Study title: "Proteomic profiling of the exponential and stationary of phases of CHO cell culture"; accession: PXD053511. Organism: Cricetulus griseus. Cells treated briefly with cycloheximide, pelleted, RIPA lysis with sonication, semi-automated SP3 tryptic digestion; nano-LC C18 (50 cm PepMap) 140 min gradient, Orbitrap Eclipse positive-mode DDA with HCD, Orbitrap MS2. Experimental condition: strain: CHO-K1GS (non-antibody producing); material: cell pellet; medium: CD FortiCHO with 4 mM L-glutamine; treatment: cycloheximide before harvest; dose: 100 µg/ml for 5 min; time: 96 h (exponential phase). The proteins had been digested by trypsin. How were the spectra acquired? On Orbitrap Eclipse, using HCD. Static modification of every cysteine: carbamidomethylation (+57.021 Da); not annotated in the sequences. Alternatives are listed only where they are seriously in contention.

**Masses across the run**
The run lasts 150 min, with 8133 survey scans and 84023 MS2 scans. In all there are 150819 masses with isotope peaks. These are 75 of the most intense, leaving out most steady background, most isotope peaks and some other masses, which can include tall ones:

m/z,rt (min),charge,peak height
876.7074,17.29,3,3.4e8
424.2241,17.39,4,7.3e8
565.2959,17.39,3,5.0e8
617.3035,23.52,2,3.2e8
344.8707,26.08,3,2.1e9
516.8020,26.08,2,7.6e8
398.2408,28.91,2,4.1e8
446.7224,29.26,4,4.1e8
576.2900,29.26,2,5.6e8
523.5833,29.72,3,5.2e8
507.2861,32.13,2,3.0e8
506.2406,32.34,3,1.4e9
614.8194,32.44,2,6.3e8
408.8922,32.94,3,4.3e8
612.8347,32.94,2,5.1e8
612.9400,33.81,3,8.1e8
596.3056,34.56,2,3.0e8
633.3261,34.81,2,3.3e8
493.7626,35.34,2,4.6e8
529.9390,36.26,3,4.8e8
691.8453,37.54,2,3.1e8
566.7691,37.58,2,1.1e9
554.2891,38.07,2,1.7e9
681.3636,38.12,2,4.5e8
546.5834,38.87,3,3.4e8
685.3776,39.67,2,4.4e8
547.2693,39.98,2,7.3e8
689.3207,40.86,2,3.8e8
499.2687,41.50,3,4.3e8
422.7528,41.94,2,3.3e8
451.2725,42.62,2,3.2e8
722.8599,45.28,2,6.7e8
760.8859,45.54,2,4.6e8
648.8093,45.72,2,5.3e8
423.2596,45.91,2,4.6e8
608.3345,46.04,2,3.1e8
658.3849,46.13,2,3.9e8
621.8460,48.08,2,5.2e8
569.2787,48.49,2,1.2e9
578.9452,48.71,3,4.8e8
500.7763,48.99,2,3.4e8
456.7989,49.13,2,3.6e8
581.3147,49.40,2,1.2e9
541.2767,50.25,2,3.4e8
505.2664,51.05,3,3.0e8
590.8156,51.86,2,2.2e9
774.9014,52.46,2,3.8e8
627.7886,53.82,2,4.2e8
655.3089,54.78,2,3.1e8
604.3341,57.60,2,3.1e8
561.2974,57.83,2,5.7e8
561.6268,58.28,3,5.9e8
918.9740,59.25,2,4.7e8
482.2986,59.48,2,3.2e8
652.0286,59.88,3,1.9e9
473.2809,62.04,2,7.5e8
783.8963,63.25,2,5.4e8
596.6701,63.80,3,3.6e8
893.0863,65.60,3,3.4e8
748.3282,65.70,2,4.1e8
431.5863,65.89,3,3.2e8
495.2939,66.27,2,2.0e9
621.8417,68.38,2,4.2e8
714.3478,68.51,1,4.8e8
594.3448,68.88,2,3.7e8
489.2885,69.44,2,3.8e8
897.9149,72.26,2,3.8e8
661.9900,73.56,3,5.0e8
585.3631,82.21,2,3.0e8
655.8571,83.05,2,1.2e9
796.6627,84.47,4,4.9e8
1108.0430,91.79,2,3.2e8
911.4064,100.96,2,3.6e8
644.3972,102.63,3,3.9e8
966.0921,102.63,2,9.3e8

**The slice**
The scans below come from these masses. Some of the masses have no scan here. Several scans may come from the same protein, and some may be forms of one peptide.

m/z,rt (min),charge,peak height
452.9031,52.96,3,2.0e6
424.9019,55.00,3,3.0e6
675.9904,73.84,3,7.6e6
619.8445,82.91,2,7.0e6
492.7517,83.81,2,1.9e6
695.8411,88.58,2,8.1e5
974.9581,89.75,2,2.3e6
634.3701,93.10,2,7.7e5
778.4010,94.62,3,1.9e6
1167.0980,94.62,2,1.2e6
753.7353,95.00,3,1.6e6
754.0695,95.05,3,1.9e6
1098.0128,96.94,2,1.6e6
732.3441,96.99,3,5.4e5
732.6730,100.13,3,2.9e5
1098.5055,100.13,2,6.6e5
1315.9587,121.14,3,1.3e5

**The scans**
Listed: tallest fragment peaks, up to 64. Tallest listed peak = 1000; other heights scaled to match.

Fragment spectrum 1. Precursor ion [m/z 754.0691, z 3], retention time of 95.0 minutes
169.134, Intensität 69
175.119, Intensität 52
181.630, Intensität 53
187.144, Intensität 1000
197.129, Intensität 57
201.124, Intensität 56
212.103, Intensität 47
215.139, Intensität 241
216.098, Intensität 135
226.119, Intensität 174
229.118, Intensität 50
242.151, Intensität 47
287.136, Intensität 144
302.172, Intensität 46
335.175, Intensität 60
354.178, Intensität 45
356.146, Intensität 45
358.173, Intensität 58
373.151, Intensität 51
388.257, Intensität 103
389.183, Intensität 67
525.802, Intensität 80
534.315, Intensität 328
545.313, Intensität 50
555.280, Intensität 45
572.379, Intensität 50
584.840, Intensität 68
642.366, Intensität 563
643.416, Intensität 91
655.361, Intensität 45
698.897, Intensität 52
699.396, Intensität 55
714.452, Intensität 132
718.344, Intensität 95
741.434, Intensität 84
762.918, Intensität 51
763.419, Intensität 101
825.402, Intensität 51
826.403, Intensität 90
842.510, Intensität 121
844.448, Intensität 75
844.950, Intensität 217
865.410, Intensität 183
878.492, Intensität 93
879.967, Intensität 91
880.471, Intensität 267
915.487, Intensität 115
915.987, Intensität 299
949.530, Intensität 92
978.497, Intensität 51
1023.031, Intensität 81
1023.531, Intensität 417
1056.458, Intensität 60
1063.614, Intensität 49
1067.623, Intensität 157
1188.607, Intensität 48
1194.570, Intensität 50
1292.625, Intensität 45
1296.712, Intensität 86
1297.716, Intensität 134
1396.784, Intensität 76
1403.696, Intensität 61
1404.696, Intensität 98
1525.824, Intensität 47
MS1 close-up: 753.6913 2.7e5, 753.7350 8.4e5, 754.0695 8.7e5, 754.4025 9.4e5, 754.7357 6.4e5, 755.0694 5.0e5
Assignments: 335.18 y3+ +GMK, 545.31 y5+ +PL, 642.37 y6+ +P, 741.43 y7+ +V, 878.49 y8+ +H, 949.53 y9+ +A, 1296.71 y12+ +SFL, 762.92 y14++ +EV, 844.45 y15++ +Y, 879.97 y16++ +A, 915.49 y17++ +A, 1023.03 y19++ +SQ, 215.14 b2+ +TI, 302.17 b3+ +S, 197.13 b2-H2O+, 555.28 b6-NH3+, 718.34 b7-NH3+, 187.14 a2+, 287.14 internal-SQA, 358.17 internal-SQAA, 763.42 y14++ isotope, 844.95 y15++ isotope, 880.47 y16++ isotope, 915.99 y17++ isotope, 1023.53 y19++ isotope, 1297.72 y12+ isotope
Best candidate: TISQAAYEVSFLAHVPPLGMK with an M+1 precursor (confident, 99%)

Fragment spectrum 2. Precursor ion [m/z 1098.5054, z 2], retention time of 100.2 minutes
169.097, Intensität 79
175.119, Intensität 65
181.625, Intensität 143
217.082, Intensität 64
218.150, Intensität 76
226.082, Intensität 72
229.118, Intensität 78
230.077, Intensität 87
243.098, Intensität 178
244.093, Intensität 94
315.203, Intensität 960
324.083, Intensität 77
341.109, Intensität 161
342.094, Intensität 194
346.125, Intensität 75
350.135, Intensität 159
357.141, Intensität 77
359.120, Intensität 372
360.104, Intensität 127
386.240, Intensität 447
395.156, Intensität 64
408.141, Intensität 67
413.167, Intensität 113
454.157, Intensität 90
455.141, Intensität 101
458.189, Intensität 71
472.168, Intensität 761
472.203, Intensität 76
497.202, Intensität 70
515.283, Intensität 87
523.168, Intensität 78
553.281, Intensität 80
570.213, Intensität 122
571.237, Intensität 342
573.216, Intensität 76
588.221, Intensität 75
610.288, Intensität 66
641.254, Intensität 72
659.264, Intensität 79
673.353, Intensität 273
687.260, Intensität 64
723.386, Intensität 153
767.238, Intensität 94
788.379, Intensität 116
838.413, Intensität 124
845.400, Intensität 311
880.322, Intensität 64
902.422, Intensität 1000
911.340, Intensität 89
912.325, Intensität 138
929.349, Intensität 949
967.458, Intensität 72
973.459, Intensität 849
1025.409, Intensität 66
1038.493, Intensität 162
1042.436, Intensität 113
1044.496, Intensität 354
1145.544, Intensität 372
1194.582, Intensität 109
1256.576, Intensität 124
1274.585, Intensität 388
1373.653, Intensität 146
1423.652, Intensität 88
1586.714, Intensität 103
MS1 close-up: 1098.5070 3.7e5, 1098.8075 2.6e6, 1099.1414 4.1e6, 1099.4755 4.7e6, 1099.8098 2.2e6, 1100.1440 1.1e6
Assignments: 553.28 y4+, 723.39 y6+ +GI, 838.41 y7+ +N[+0.9840], 967.46 y8+ +E, 1038.49 y9+ +A, 1194.58 y11+ +GV, 1423.65 y13+ +ND, 1586.71 y14+ +Y, 350.14 b3+ +ADY, 497.20 b4+ +F, 610.29 b5+ +L
Best candidate: ADYFLYNDGVAEN[+0.9840]GIFQMK (probable, 90%)

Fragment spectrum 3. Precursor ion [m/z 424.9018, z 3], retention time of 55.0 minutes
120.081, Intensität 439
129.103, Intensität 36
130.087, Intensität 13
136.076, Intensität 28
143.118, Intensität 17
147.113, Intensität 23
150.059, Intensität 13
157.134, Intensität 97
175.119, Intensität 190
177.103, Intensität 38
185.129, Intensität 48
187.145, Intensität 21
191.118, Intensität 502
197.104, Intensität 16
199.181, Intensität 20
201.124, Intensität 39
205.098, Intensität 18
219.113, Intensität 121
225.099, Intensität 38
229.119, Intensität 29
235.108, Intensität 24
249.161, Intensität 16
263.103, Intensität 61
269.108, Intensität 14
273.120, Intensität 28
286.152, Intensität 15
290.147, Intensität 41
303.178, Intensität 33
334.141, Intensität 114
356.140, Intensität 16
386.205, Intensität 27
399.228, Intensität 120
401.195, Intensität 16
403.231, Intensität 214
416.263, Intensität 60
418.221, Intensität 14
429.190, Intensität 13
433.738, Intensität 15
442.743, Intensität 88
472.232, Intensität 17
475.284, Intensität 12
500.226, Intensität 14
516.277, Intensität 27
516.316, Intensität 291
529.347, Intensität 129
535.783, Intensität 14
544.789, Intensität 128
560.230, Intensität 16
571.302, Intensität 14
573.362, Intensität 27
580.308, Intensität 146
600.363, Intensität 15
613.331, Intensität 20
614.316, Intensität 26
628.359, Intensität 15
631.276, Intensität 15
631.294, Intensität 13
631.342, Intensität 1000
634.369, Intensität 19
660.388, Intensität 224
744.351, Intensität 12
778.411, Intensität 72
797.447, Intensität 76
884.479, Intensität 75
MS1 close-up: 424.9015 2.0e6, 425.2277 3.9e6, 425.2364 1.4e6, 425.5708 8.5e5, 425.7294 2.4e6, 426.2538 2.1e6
Assignments: 175.12 y1+ +R, 303.18 y2+ +Q, 416.26 y3+ +I, 529.35 y4+ +L, 660.39 y5+ +M, 797.45 y6+ +H, 399.23 y6++, 884.48 y7+ +S, 442.74 y7++, 516.28 y8++ +F, 544.79 y9++ +G, 580.31 y10++ +A, 185.13 b2+ +LA, 744.35 b7+, 286.15 y2-NH3+, 433.74 y7-H2O++, 535.78 y9-H2O++, 571.30 y10-H2O++, 157.13 a2+, 356.14 internal-SHM, 429.19 internal-GFSH, 120.08 imm(F)
Best candidate: LAGFSHMLIQR (confident, 99%)
Probable co-eluting peptide: AFDIIDR/2 at m/z 425.23, with 219.11 b2+, 290.15 y2+, 334.14 b3+, 403.23 y3+, 516.32 y4+, 631.34 y5+, 778.41 y6+

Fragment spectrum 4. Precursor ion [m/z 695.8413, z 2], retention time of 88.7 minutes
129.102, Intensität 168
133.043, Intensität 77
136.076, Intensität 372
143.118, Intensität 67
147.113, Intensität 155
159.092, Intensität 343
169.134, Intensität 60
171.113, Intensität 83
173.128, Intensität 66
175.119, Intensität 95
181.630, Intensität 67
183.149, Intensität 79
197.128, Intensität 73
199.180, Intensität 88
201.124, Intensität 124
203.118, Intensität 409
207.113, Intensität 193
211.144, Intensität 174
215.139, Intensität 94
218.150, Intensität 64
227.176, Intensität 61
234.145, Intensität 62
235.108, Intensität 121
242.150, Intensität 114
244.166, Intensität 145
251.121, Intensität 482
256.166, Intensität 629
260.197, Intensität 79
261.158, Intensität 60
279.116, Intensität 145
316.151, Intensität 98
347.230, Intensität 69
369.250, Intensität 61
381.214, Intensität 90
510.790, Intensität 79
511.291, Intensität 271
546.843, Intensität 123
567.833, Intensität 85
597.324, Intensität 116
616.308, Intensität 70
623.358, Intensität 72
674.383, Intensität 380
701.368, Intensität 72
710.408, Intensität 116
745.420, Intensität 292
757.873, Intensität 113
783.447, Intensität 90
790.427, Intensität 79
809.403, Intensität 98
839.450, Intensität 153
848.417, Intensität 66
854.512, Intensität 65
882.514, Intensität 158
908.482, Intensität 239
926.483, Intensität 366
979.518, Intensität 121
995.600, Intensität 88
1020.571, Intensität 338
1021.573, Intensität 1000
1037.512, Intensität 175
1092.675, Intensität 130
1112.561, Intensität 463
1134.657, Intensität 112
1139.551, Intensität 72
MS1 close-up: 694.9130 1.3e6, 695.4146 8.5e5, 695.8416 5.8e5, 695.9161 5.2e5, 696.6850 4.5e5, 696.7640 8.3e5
Assignments: 147.11 y1+ +K, 234.15 y2+ +S, 347.23 y3+ +L, 597.32 y5+ +SY, 710.41 y6+ +I, 839.45 y7+ +E, 926.48 y8+ +S, 1112.56 y9+ +W, 279.12 b2+ +FM, 129.10 y1-H2O+, 251.12 a2+, 136.08 imm(Y), 159.09 imm(W)
Best candidate: FMWSEISYLSK (confident, 99%)

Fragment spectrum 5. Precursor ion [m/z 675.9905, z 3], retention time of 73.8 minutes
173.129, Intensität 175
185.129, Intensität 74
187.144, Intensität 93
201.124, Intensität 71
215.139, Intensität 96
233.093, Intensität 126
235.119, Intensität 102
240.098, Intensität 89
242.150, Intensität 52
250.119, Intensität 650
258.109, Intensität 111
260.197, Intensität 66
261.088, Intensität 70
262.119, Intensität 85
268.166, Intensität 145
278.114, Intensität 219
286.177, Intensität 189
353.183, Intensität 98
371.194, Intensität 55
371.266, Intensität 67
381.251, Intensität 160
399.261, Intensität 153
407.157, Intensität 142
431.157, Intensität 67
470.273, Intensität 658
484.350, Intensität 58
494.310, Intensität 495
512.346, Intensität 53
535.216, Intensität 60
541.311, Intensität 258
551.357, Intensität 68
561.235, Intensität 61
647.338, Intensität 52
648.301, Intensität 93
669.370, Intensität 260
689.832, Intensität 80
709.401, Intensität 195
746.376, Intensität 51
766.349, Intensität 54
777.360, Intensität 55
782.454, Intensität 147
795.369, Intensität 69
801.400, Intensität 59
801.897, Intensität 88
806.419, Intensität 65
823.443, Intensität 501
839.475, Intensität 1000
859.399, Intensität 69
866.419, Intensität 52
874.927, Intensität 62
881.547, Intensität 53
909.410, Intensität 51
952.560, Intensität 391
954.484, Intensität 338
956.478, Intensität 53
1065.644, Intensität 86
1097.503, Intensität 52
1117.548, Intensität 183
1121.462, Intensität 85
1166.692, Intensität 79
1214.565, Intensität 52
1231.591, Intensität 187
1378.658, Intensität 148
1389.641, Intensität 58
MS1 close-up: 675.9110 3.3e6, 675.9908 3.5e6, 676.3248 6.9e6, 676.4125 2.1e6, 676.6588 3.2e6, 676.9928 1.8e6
Assignments: 260.20 y2+ +LK, 494.31 y4+ +PH, 709.40 y6+ +SQ, 823.44 y7+ +N, 954.48 y8+ +M, 1117.55 y9+ +Y, 1231.59 y10+ +N, 1378.66 y11+ +F, 689.83 y11++, 746.38 y12++ +L, 874.93 y14++ +EQ, 278.11 b2+ +NY, 407.16 b3+ +E, 535.22 b4+ +Q, 648.30 b5+ +L, 795.37 b6+ +F, 909.41 b7+ +N, 806.42 y7-NH3+, 1214.57 y10-NH3+, 801.40 y13-H2O++, 801.90 y13-NH3++, 866.42 y14-NH3++, 261.09 b2-NH3+, 777.36 b6-H2O+, 250.12 a2+, 235.12 internal-PH, 240.10 internal-EQ-H2O, 242.15 internal-QL, 258.11 internal-EQ, 262.12 internal-FN, 353.18 internal-EQL-H2O, 371.19 internal-EQL
Best candidate: NYEQLFNYMNSQPHLK (confident, 99%)
Probable co-eluting peptide: LATLLGLQAPPTR/2 at m/z 675.91, with 185.13 b2+, 286.18 b3+, 399.26 b4+, 470.27 y4+, 512.35 b5+, 541.31 y5+, 669.37 y6+, 782.45 y7+, 839.48 y8+, 881.55 b9+, 952.56 y9+, 1065.64 y10+, 1166.69 y11+

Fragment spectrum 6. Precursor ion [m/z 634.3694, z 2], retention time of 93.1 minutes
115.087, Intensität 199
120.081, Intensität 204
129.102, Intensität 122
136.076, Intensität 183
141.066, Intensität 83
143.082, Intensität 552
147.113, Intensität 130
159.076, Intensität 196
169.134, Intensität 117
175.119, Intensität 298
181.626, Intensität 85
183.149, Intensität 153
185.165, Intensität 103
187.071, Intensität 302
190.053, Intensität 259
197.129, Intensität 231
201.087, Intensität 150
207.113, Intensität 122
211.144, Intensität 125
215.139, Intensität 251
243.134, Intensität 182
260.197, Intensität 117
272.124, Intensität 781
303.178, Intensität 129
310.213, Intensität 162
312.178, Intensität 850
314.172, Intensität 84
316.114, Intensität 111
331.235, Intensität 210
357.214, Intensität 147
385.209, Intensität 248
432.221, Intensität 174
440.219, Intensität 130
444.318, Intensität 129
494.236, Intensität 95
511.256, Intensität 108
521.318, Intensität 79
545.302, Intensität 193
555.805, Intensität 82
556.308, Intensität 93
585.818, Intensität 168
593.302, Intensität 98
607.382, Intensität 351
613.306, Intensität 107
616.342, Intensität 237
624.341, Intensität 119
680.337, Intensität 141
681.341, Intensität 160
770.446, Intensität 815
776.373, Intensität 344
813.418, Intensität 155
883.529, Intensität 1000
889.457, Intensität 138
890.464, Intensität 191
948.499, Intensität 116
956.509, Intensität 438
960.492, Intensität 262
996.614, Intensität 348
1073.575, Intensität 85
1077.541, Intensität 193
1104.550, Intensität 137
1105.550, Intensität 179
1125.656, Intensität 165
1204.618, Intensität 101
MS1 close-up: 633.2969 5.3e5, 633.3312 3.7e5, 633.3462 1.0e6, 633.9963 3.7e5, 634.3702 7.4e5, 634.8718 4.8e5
Assignments: 147.11 y1+ +K, 260.20 y2+ +L, 331.24 y3+ +A, 444.32 y4+ +L, 607.38 y5+ +Y, 770.45 y6+ +Y, 883.53 y7+ +L, 996.61 y8+ +I, 1125.66 y9+ +E, 143.08 b2+ +AA, 272.12 b3+ +E, 385.21 b4+ +I, 129.10 y1-H2O+, 115.09 a2+, 357.21 a4+, 314.17 internal-AEI, 440.22 internal-LYY, 511.26 internal-YYLA, 136.08 imm(Y)
Best candidate: AAEILYYLALK (confident, 99%)
Probable co-eluting peptide: GEEAPVIVGSALCALEQR/3 at m/z 633.66, with 175.12 y1+, 187.07 b2+, 303.18 y2+, 316.11 b3+, 432.22 y3+, 545.30 y4+, 616.34 y5+, 776.37 y6+, 889.46 y7+, 960.49 y8+, 1104.55 y10+

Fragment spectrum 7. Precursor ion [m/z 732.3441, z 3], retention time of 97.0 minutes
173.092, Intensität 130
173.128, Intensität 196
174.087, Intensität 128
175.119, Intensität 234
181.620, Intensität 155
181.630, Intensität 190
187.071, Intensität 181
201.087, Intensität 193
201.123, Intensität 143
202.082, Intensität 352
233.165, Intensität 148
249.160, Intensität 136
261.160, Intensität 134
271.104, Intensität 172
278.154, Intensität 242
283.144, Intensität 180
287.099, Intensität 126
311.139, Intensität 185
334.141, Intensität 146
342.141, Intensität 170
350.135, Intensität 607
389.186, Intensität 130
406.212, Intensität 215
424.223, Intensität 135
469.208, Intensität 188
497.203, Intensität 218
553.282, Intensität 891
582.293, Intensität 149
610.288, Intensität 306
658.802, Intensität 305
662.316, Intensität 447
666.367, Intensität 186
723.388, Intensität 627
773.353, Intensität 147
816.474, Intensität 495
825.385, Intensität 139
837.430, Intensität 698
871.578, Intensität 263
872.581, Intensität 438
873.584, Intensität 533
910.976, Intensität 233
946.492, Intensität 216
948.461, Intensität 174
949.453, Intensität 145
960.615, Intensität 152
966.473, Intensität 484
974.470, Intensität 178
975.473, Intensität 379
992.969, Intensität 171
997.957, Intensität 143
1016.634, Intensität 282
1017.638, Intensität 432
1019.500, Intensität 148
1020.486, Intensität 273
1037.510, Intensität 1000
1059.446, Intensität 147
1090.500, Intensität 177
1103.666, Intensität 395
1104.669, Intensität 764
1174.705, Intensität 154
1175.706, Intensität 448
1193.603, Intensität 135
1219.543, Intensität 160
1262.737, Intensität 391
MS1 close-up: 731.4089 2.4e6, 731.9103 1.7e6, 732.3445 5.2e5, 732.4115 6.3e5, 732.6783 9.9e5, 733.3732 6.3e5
Against scan 2, this peptide measures about 0.99 Da lighter. Recurring here: scan 2's b3+, b4+, b5+, y4+ and y6+. Shifted by that mass: that scan's y7+ to 837.43, y8+ to 966.47, y9+ to 1037.51, y11+ to 1193.60.
Assignments: 278.15 y2+ +MK, 406.21 y3+ +Q, 553.28 y4+ +F, 666.37 y5+ +I, 723.39 y6+ +G, 837.43 y7+ +N, 966.47 y8+ +E, 1037.51 y9+ +A, 1193.60 y11+ +GV, 187.07 b2+ +AD, 350.14 b3+ +Y, 497.20 b4+ +F, 610.29 b5+ +L, 773.35 b6+ +Y, 1059.45 b9+ +NDG, 389.19 y3-NH3+, 948.46 y8-H2O+, 949.45 y8-NH3+, 1019.50 y9-H2O+, 1020.49 y9-NH3+, 469.21 a4+, 582.29 a5+, 287.10 internal-NDG, 424.22 internal-YFL
Best candidate: ADYFLYNDGVAENGIFQMK (confident, 99%)

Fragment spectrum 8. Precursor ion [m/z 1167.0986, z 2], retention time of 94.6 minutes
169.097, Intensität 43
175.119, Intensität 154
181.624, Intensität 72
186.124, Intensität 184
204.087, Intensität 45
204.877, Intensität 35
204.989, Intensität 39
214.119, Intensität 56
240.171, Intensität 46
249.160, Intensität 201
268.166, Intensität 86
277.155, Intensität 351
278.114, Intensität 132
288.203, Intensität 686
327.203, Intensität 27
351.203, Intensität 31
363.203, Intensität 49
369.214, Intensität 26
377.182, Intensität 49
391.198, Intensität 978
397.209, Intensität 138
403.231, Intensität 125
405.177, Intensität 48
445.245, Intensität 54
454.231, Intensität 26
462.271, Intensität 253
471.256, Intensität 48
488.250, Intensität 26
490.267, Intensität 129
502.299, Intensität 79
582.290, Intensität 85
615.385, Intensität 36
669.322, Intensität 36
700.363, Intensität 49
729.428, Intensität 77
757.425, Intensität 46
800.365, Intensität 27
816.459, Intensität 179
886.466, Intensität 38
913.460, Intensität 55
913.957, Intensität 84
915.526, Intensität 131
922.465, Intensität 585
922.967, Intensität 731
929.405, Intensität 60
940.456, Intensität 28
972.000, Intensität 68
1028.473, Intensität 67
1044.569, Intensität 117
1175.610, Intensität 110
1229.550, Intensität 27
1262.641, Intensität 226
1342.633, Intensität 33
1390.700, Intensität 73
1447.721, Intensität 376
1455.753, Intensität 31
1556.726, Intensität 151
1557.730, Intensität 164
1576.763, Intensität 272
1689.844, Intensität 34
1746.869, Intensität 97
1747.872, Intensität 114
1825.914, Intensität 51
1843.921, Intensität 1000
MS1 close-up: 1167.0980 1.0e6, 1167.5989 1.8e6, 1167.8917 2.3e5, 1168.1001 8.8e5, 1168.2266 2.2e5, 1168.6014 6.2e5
Assignments: 175.12 y1+ +R, 288.20 y2+ +I, 403.23 y3+ +D, 502.30 y4+ +V, 615.39 y5+ +I, 729.43 y6+ +N, 816.46 y7+ +S, 915.53 y8+ +V, 1044.57 y9+ +E, 1175.61 y10+ +M, 1262.64 y11+ +S, 1390.70 y12+ +Q, 1447.72 y13+ +G, 1576.76 y14+ +E, 1689.84 y15+ +I, 1746.87 y16+ +G, 1843.92 y17+ +P, 922.47 y17++, 972.00 y18++ +V, 277.16 b2+ +LY, 391.20 b3+ +N, 490.27 b4+ +V, 757.43 b7+ +PGI, 886.47 b8+ +E, 1825.91 y17-H2O+, 913.46 y17-H2O++, 913.96 y17-NH3++, 249.16 a2+, 363.20 a3+, 462.27 a4+, 186.12 internal-NV-CO, 214.12 internal-NV, 268.17 internal-PGI, 278.11 internal-YN, 327.20 internal-NIV, 377.18 internal-YNV, 397.21 internal-PGIE, 454.23 internal-PGIEG, 582.29 internal-PGIEGQ, 922.97 y17++ isotope, 1747.87 y16+ isotope
Best candidate: LYNVPGIEGQSMEVSNIVDIR (confident, 99%)

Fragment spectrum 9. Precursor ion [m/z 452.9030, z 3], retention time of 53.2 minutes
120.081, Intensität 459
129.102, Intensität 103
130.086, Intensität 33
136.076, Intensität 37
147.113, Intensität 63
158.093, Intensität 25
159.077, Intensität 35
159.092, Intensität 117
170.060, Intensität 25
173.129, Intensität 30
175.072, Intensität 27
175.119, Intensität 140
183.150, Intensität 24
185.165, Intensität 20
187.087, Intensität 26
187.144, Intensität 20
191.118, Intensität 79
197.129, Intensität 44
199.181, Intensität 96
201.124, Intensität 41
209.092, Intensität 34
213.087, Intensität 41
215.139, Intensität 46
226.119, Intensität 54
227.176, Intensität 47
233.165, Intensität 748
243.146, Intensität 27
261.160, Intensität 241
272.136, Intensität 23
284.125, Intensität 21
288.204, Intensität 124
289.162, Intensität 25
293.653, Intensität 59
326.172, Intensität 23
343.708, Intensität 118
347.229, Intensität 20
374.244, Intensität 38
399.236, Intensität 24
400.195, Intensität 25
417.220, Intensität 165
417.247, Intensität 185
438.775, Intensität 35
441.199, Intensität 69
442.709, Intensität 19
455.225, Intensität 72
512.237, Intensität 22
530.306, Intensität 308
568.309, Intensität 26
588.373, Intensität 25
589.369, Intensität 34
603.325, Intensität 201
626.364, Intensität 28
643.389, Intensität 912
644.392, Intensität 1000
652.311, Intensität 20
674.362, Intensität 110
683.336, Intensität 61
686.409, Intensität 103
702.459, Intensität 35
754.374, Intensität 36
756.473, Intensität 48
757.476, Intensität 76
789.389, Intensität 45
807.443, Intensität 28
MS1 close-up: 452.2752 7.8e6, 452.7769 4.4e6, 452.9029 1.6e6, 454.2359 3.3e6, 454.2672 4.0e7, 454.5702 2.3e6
Assignments: 147.11 y1+ +K, 261.16 y2+ +N, 683.34 y6+, 674.36 b5+, 129.10 y1-H2O+, 130.09 y1-NH3+, 243.15 y2-H2O+, 120.08 imm(F), 136.08 imm(Y), 159.09 imm(W)
Best candidate: VQFLWYGTTNK (likely, 75%); else another sequence or form (unlikely, 25%)
Probable co-eluting peptide: FILIQNR/2 at m/z 452.28, with 175.12 y1+, 289.16 y2+, 374.24 b3+, 417.22 y3+, 530.31 y4+, 643.39 y5+, 756.47 y6+

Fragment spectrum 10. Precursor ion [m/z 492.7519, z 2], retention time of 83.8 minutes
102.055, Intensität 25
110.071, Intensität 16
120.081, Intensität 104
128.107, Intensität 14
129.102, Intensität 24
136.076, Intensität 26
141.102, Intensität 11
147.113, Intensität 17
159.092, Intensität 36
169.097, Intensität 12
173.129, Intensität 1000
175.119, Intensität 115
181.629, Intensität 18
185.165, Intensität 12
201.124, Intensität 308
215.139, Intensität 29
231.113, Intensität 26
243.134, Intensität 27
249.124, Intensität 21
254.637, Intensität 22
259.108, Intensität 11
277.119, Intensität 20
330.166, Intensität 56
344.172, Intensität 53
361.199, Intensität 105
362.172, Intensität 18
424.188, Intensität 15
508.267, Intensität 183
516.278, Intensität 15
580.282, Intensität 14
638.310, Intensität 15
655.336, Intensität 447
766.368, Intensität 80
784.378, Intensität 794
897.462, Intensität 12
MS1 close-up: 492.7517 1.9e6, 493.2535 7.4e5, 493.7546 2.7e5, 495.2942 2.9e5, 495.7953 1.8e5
Assignments: 175.12 y1+ +R, 361.20 y2+ +W, 508.27 y3+ +F, 655.34 y4+ +F, 784.38 y5+ +E, 897.46 y6+ +L, 201.12 b2+ +SL, 330.17 b3+ +E, 344.17 y2-NH3+, 638.31 y4-NH3+, 766.37 y5-H2O+, 173.13 a2+, 215.14 internal-LE-CO, 243.13 internal-LE, 249.12 internal-EF-CO, 259.11 internal-EF-H2O, 277.12 internal-EF, 424.19 internal-EFF, 102.06 imm(E), 120.08 imm(F), 159.09 imm(W)
Best candidate: SLEFFWR (confident, 99%)

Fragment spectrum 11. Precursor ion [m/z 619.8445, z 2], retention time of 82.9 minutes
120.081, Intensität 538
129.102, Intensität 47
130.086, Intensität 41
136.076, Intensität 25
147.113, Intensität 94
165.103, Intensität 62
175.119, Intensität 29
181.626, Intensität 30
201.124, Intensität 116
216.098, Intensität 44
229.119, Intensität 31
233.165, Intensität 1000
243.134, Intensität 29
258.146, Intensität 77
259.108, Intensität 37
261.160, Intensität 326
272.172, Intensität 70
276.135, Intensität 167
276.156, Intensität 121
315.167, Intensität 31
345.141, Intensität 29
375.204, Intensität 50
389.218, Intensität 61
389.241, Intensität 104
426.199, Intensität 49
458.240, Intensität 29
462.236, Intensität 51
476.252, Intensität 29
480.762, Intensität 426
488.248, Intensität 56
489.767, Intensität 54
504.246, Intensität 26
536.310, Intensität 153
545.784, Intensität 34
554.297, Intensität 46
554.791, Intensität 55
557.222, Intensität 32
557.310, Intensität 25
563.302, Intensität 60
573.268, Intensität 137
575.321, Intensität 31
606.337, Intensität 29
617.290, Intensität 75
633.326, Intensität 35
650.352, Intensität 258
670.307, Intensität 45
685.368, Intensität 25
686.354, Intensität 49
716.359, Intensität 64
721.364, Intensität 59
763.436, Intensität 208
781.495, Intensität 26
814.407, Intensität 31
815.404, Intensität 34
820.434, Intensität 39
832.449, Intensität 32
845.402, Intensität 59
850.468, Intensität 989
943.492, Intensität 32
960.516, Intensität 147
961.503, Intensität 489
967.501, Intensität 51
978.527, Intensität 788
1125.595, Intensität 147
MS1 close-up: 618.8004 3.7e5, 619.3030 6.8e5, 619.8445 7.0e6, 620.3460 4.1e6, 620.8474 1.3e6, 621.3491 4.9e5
Assignments: 147.11 y1+ +K, 276.16 y2+ +E, 389.24 y3+ +L, 536.31 y4+ +F, 650.35 y5+ +N, 763.44 y6+ +L, 850.47 y7+ +S, 978.53 y8+ +Q, 489.77 y8++, 1125.60 y9+ +F, 563.30 y9++, 261.16 b2+ +LF, 389.22 b3+ +Q, 476.25 b4+ +S, 129.10 y1-H2O+, 130.09 y1-NH3+, 258.15 y2-H2O+, 633.33 y5-NH3+, 960.52 y8-H2O+, 961.50 y8-NH3+, 480.76 y8-H2O++, 554.30 y9-H2O++, 554.79 y9-NH3++, 458.24 b4-H2O+, 685.37 b6-H2O+, 686.35 b6-NH3+, 233.17 a2+, 201.12 internal-SL, 216.10 internal-QS, 243.13 internal-LE, 276.14 internal-FQ, 315.17 internal-SLN, 375.20 internal-LNF, 462.24 internal-SLNF, 504.25 internal-NFLE, 120.08 imm(F)
Best candidate: LFQSLNFLEK (confident, 99%)

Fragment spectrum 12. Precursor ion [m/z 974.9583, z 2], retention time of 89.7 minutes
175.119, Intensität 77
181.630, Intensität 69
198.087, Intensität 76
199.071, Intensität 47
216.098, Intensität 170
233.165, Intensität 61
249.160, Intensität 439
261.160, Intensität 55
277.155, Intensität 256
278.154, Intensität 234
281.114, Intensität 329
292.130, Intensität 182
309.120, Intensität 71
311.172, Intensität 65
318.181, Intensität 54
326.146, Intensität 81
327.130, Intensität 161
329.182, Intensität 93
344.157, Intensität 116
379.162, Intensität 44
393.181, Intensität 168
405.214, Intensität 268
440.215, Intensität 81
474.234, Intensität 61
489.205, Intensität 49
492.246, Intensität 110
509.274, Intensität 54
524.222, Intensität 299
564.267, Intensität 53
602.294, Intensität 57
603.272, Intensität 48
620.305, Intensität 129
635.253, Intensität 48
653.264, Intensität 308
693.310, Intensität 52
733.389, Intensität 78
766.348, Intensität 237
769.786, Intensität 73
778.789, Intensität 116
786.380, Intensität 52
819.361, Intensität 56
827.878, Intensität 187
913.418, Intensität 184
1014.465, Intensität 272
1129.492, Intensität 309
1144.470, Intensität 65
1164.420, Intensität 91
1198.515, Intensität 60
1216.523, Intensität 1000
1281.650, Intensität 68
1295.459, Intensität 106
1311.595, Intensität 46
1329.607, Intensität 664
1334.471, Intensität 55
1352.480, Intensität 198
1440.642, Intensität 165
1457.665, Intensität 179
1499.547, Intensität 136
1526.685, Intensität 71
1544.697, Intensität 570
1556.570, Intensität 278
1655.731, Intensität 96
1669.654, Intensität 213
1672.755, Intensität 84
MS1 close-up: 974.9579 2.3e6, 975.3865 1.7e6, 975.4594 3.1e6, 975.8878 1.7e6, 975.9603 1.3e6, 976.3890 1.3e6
Assignments: 278.15 y2+ +MK, 393.18 y3+ +D, 524.22 y4+ +M, 653.26 y5+ +E, 766.35 y6+ +L, 913.42 y7+ +F, 1014.47 y8+ +T, 1129.49 y9+ +D, 1216.52 y10+ +S, 1329.61 y11+ +L, 1457.67 y12+ +Q, 1544.70 y13+ +S, 1672.76 y14+ +Q, 277.16 b2+ +LY, 405.21 b3+ +Q, 492.25 b4+ +S, 620.31 b5+ +Q, 733.39 b6+ +L, 635.25 y5-H2O+, 1198.52 y10-H2O+, 1311.60 y11-H2O+, 1440.64 y12-NH3+, 1526.69 y13-H2O+, 1655.73 y14-NH3+, 827.88 y14-H2O++, 474.23 b4-H2O+, 602.29 b5-H2O+, 603.27 b5-NH3+, 249.16 a2+, 198.09 internal-QS-H2O, 216.10 internal-QS, 233.17 internal-FL-CO, 261.16 internal-FL, 292.13 internal-YQ, 311.17 internal-SQL-H2O, 326.15 internal-QSQ-H2O, 329.18 internal-SQL, 344.16 internal-QSQ, 379.16 internal-YQS, 489.21 internal-LEMD
Best candidate: LYQSQLSDTFLEMDMK (confident, 99%)
Probable co-eluting peptide: KEESEESDDDMGFGLFD/2 at m/z 975.39, with 281.11 y2+, 1164.42 b10+, 1295.46 b11+, 1352.48 b12+, 1499.55 b13+, 1556.57 b14+, 1669.65 b15+

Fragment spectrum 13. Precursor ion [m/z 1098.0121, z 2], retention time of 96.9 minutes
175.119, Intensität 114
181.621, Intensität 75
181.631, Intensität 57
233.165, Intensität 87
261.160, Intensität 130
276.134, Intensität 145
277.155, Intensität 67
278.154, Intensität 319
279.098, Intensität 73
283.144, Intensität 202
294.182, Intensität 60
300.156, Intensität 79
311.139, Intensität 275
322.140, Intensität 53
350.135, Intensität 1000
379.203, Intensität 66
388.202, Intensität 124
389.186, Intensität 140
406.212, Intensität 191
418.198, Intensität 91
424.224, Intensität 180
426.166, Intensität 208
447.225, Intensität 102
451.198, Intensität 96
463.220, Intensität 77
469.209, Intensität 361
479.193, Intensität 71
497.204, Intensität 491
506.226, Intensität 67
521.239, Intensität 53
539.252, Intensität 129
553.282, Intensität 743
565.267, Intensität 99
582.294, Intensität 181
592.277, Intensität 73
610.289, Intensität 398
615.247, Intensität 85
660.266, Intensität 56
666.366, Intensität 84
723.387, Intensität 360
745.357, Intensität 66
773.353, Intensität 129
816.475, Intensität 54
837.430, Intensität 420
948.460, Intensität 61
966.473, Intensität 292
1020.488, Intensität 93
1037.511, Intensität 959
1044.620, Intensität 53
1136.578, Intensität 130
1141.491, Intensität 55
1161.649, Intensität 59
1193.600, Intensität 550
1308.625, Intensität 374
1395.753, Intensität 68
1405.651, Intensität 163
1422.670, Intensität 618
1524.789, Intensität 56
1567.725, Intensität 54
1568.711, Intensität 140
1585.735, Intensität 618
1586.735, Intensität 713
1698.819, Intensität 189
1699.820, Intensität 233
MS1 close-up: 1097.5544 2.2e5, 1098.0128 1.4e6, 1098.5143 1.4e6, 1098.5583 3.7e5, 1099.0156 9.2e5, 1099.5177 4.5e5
Same neutral mass as scan 7, in a different charge state and at about the same time. Recurring here: scan 7's y3+, y4+, y5+, y6+, y7+, y8+, y9+ and y11+.
Assignments: 278.15 y2+ +MK, 406.21 y3+ +Q, 553.28 y4+ +F, 666.37 y5+ +I, 723.39 y6+ +G, 837.43 y7+ +N, 966.47 y8+ +E, 1037.51 y9+ +A, 1136.58 y10+ +V, 1193.60 y11+ +G, 1308.63 y12+ +D, 1422.67 y13+ +N, 1585.74 y14+ +Y, 1698.82 y15+ +L, 350.14 b3+ +ADY, 497.20 b4+ +F, 610.29 b5+ +L, 773.35 b6+ +Y, 388.20 y3-H2O+, 389.19 y3-NH3+, 948.46 y8-H2O+, 1020.49 y9-NH3+, 1405.65 y13-NH3+, 1567.73 y14-H2O+, 1568.71 y14-NH3+, 479.19 b4-H2O+, 592.28 b5-H2O+, 1141.49 b10-NH3+, 322.14 a3+, 469.21 a4+, 582.29 a5+, 745.36 a6+, 233.17 internal-FL-CO, 261.16 internal-FL, 276.13 internal-FQ, 277.16 internal-LY, 279.10 internal-DY, 283.14 internal-YF-CO, 300.16 internal-VAE, 311.14 internal-YF, 424.22 internal-YFL, 426.17 internal-DYF, 506.23 internal-LYND, 539.25 internal-DYFL, 1586.74 y14+ isotope, 1699.82 y15+ isotope
Best candidate: ADYFLYNDGVAENGIFQMK (confident, 99%)

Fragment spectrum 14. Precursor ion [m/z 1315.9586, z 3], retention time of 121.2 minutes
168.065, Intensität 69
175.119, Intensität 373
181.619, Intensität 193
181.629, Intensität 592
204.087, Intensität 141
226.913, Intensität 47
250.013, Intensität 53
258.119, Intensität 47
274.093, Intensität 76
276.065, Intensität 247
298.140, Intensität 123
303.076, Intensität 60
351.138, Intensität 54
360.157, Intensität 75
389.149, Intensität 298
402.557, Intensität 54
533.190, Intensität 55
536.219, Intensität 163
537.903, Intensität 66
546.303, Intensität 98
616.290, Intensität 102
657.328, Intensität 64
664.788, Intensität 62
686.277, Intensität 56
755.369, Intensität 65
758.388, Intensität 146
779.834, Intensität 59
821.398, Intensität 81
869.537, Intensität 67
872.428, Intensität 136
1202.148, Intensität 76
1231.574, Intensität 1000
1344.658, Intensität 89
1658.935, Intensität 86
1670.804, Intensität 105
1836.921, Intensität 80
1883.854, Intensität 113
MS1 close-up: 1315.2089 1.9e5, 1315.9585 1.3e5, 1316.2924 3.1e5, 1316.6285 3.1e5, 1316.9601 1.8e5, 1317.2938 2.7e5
Assignments: 546.30 y5+, 758.39 y7+ +PD, 872.43 y8+ +N, 1231.57 y11+ +PFD, 616.29 y11++, 1344.66 y12+ +I, 276.07 b2+ +DC, 389.15 b3+ +L, 536.22 b4+ +F, 1883.85 b17+, 360.16 internal-MLD, 686.28 internal-PFDNPD
Best candidate: DCLFAPLSGSQHPDVQMLDVYDLIPFDNPDGGVWK (probable, 90%)

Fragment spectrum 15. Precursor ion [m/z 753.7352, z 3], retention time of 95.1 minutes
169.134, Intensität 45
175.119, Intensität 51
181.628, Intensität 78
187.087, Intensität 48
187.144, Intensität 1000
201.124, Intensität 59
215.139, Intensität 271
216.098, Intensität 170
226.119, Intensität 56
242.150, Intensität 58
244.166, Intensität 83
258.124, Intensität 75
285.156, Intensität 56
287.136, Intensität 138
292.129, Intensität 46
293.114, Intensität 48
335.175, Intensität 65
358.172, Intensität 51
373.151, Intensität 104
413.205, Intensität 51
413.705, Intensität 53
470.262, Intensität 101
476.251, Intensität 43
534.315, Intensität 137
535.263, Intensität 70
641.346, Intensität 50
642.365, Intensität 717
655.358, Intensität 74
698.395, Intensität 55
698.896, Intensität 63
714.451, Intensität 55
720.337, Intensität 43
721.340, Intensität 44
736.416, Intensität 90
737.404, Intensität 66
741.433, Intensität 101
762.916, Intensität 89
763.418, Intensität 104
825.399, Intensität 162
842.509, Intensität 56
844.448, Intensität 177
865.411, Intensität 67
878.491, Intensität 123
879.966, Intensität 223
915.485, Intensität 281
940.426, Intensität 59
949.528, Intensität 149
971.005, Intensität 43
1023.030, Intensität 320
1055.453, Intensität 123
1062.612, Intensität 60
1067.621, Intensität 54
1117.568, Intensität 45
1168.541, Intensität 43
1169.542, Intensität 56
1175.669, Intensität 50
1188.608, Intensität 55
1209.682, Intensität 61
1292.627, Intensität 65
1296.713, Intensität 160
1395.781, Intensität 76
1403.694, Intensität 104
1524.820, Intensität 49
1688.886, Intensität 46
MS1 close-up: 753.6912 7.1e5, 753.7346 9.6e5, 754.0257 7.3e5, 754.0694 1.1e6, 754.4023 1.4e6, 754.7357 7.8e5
Assignments: 335.18 y3+ +GMK, 642.37 y6+ +PPL, 741.43 y7+ +V, 878.49 y8+ +H, 949.53 y9+ +A, 1062.61 y10+ +L, 1209.68 y11+ +F, 1296.71 y12+ +S, 1395.78 y13+ +V, 698.40 y13++, 1524.82 y14+ +E, 762.92 y14++, 844.45 y15++ +Y, 879.97 y16++ +A, 915.49 y17++ +A, 1023.03 y19++ +SQ, 215.14 b2+ +TI, 971.01 y18-NH3++, 413.21 b4-NH3+, 187.14 a2+, 201.12 internal-IS, 216.10 internal-SQ, 287.14 internal-SQA, 293.11 internal-YE, 358.17 internal-SQAA, 698.90 y13++ isotope, 763.42 y14++ isotope
Best candidate: TISQAAYEVSFLAHVPPLGMK (confident, 99%)
Probable co-eluting peptide: AWDIAYLQEIDDPEEPEPK/3 at m/z 753.36, with 244.17 y2+, 258.12 b2+, 373.15 b3+, 470.26 y4+, 720.34 b6+, 825.40 y7+, 940.43 y8+, 1055.45 y9+, 1168.54 y10+

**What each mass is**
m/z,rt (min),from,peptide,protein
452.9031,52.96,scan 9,VQFLWYGTTNK (uncertain),"Man2a1, if the peptide is right"
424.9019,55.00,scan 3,LAGFSHMLIQR,Man2a1
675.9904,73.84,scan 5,NYEQLFNYMNSQPHLK,Man2a1
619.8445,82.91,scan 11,LFQSLNFLEK,Man2a1
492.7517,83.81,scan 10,SLEFFWR,Man2a1
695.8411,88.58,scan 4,FMWSEISYLSK,Man2a1
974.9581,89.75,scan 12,LYQSQLSDTFLEMDMK,Man2a1
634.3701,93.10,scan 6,AAEILYYLALK,Man2a1
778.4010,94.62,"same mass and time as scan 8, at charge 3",LYNVPGIEGQSMEVSNIVDIR,Man2a1
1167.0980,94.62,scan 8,LYNVPGIEGQSMEVSNIVDIR,Man2a1
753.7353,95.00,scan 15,TISQAAYEVSFLAHVPPLGMK,Man2a1
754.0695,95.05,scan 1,TISQAAYEVSFLAHVPPLGMK with an M+1 precursor,Man2a1
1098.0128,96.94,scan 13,ADYFLYNDGVAENGIFQMK,Man2a1
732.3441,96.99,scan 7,ADYFLYNDGVAENGIFQMK,Man2a1
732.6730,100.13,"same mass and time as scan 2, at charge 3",ADYFLYNDGVAEN[+0.9840]GIFQMK,Man2a1
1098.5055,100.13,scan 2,ADYFLYNDGVAEN[+0.9840]GIFQMK,Man2a1
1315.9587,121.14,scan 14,DCLFAPLSGSQHPDVQMLDVYDLIPFDNPDGGVWK,Man2a1

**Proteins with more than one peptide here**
- Scans 1, 2, 3, 4, 5, 6, 7, 8, 10, 11, 12, 13, 14 and 15: 11 peptides of Alpha-mannosidase (Man2a1, A0A8C2LPL6). These scans cover residues 114-148, 210-220, 302-312, 326-332, 440-455, 526-536, 587-596, 612-627, 696-716, 731-749 and 851-871 of its 1147 residues. Scan 9 may belong here too.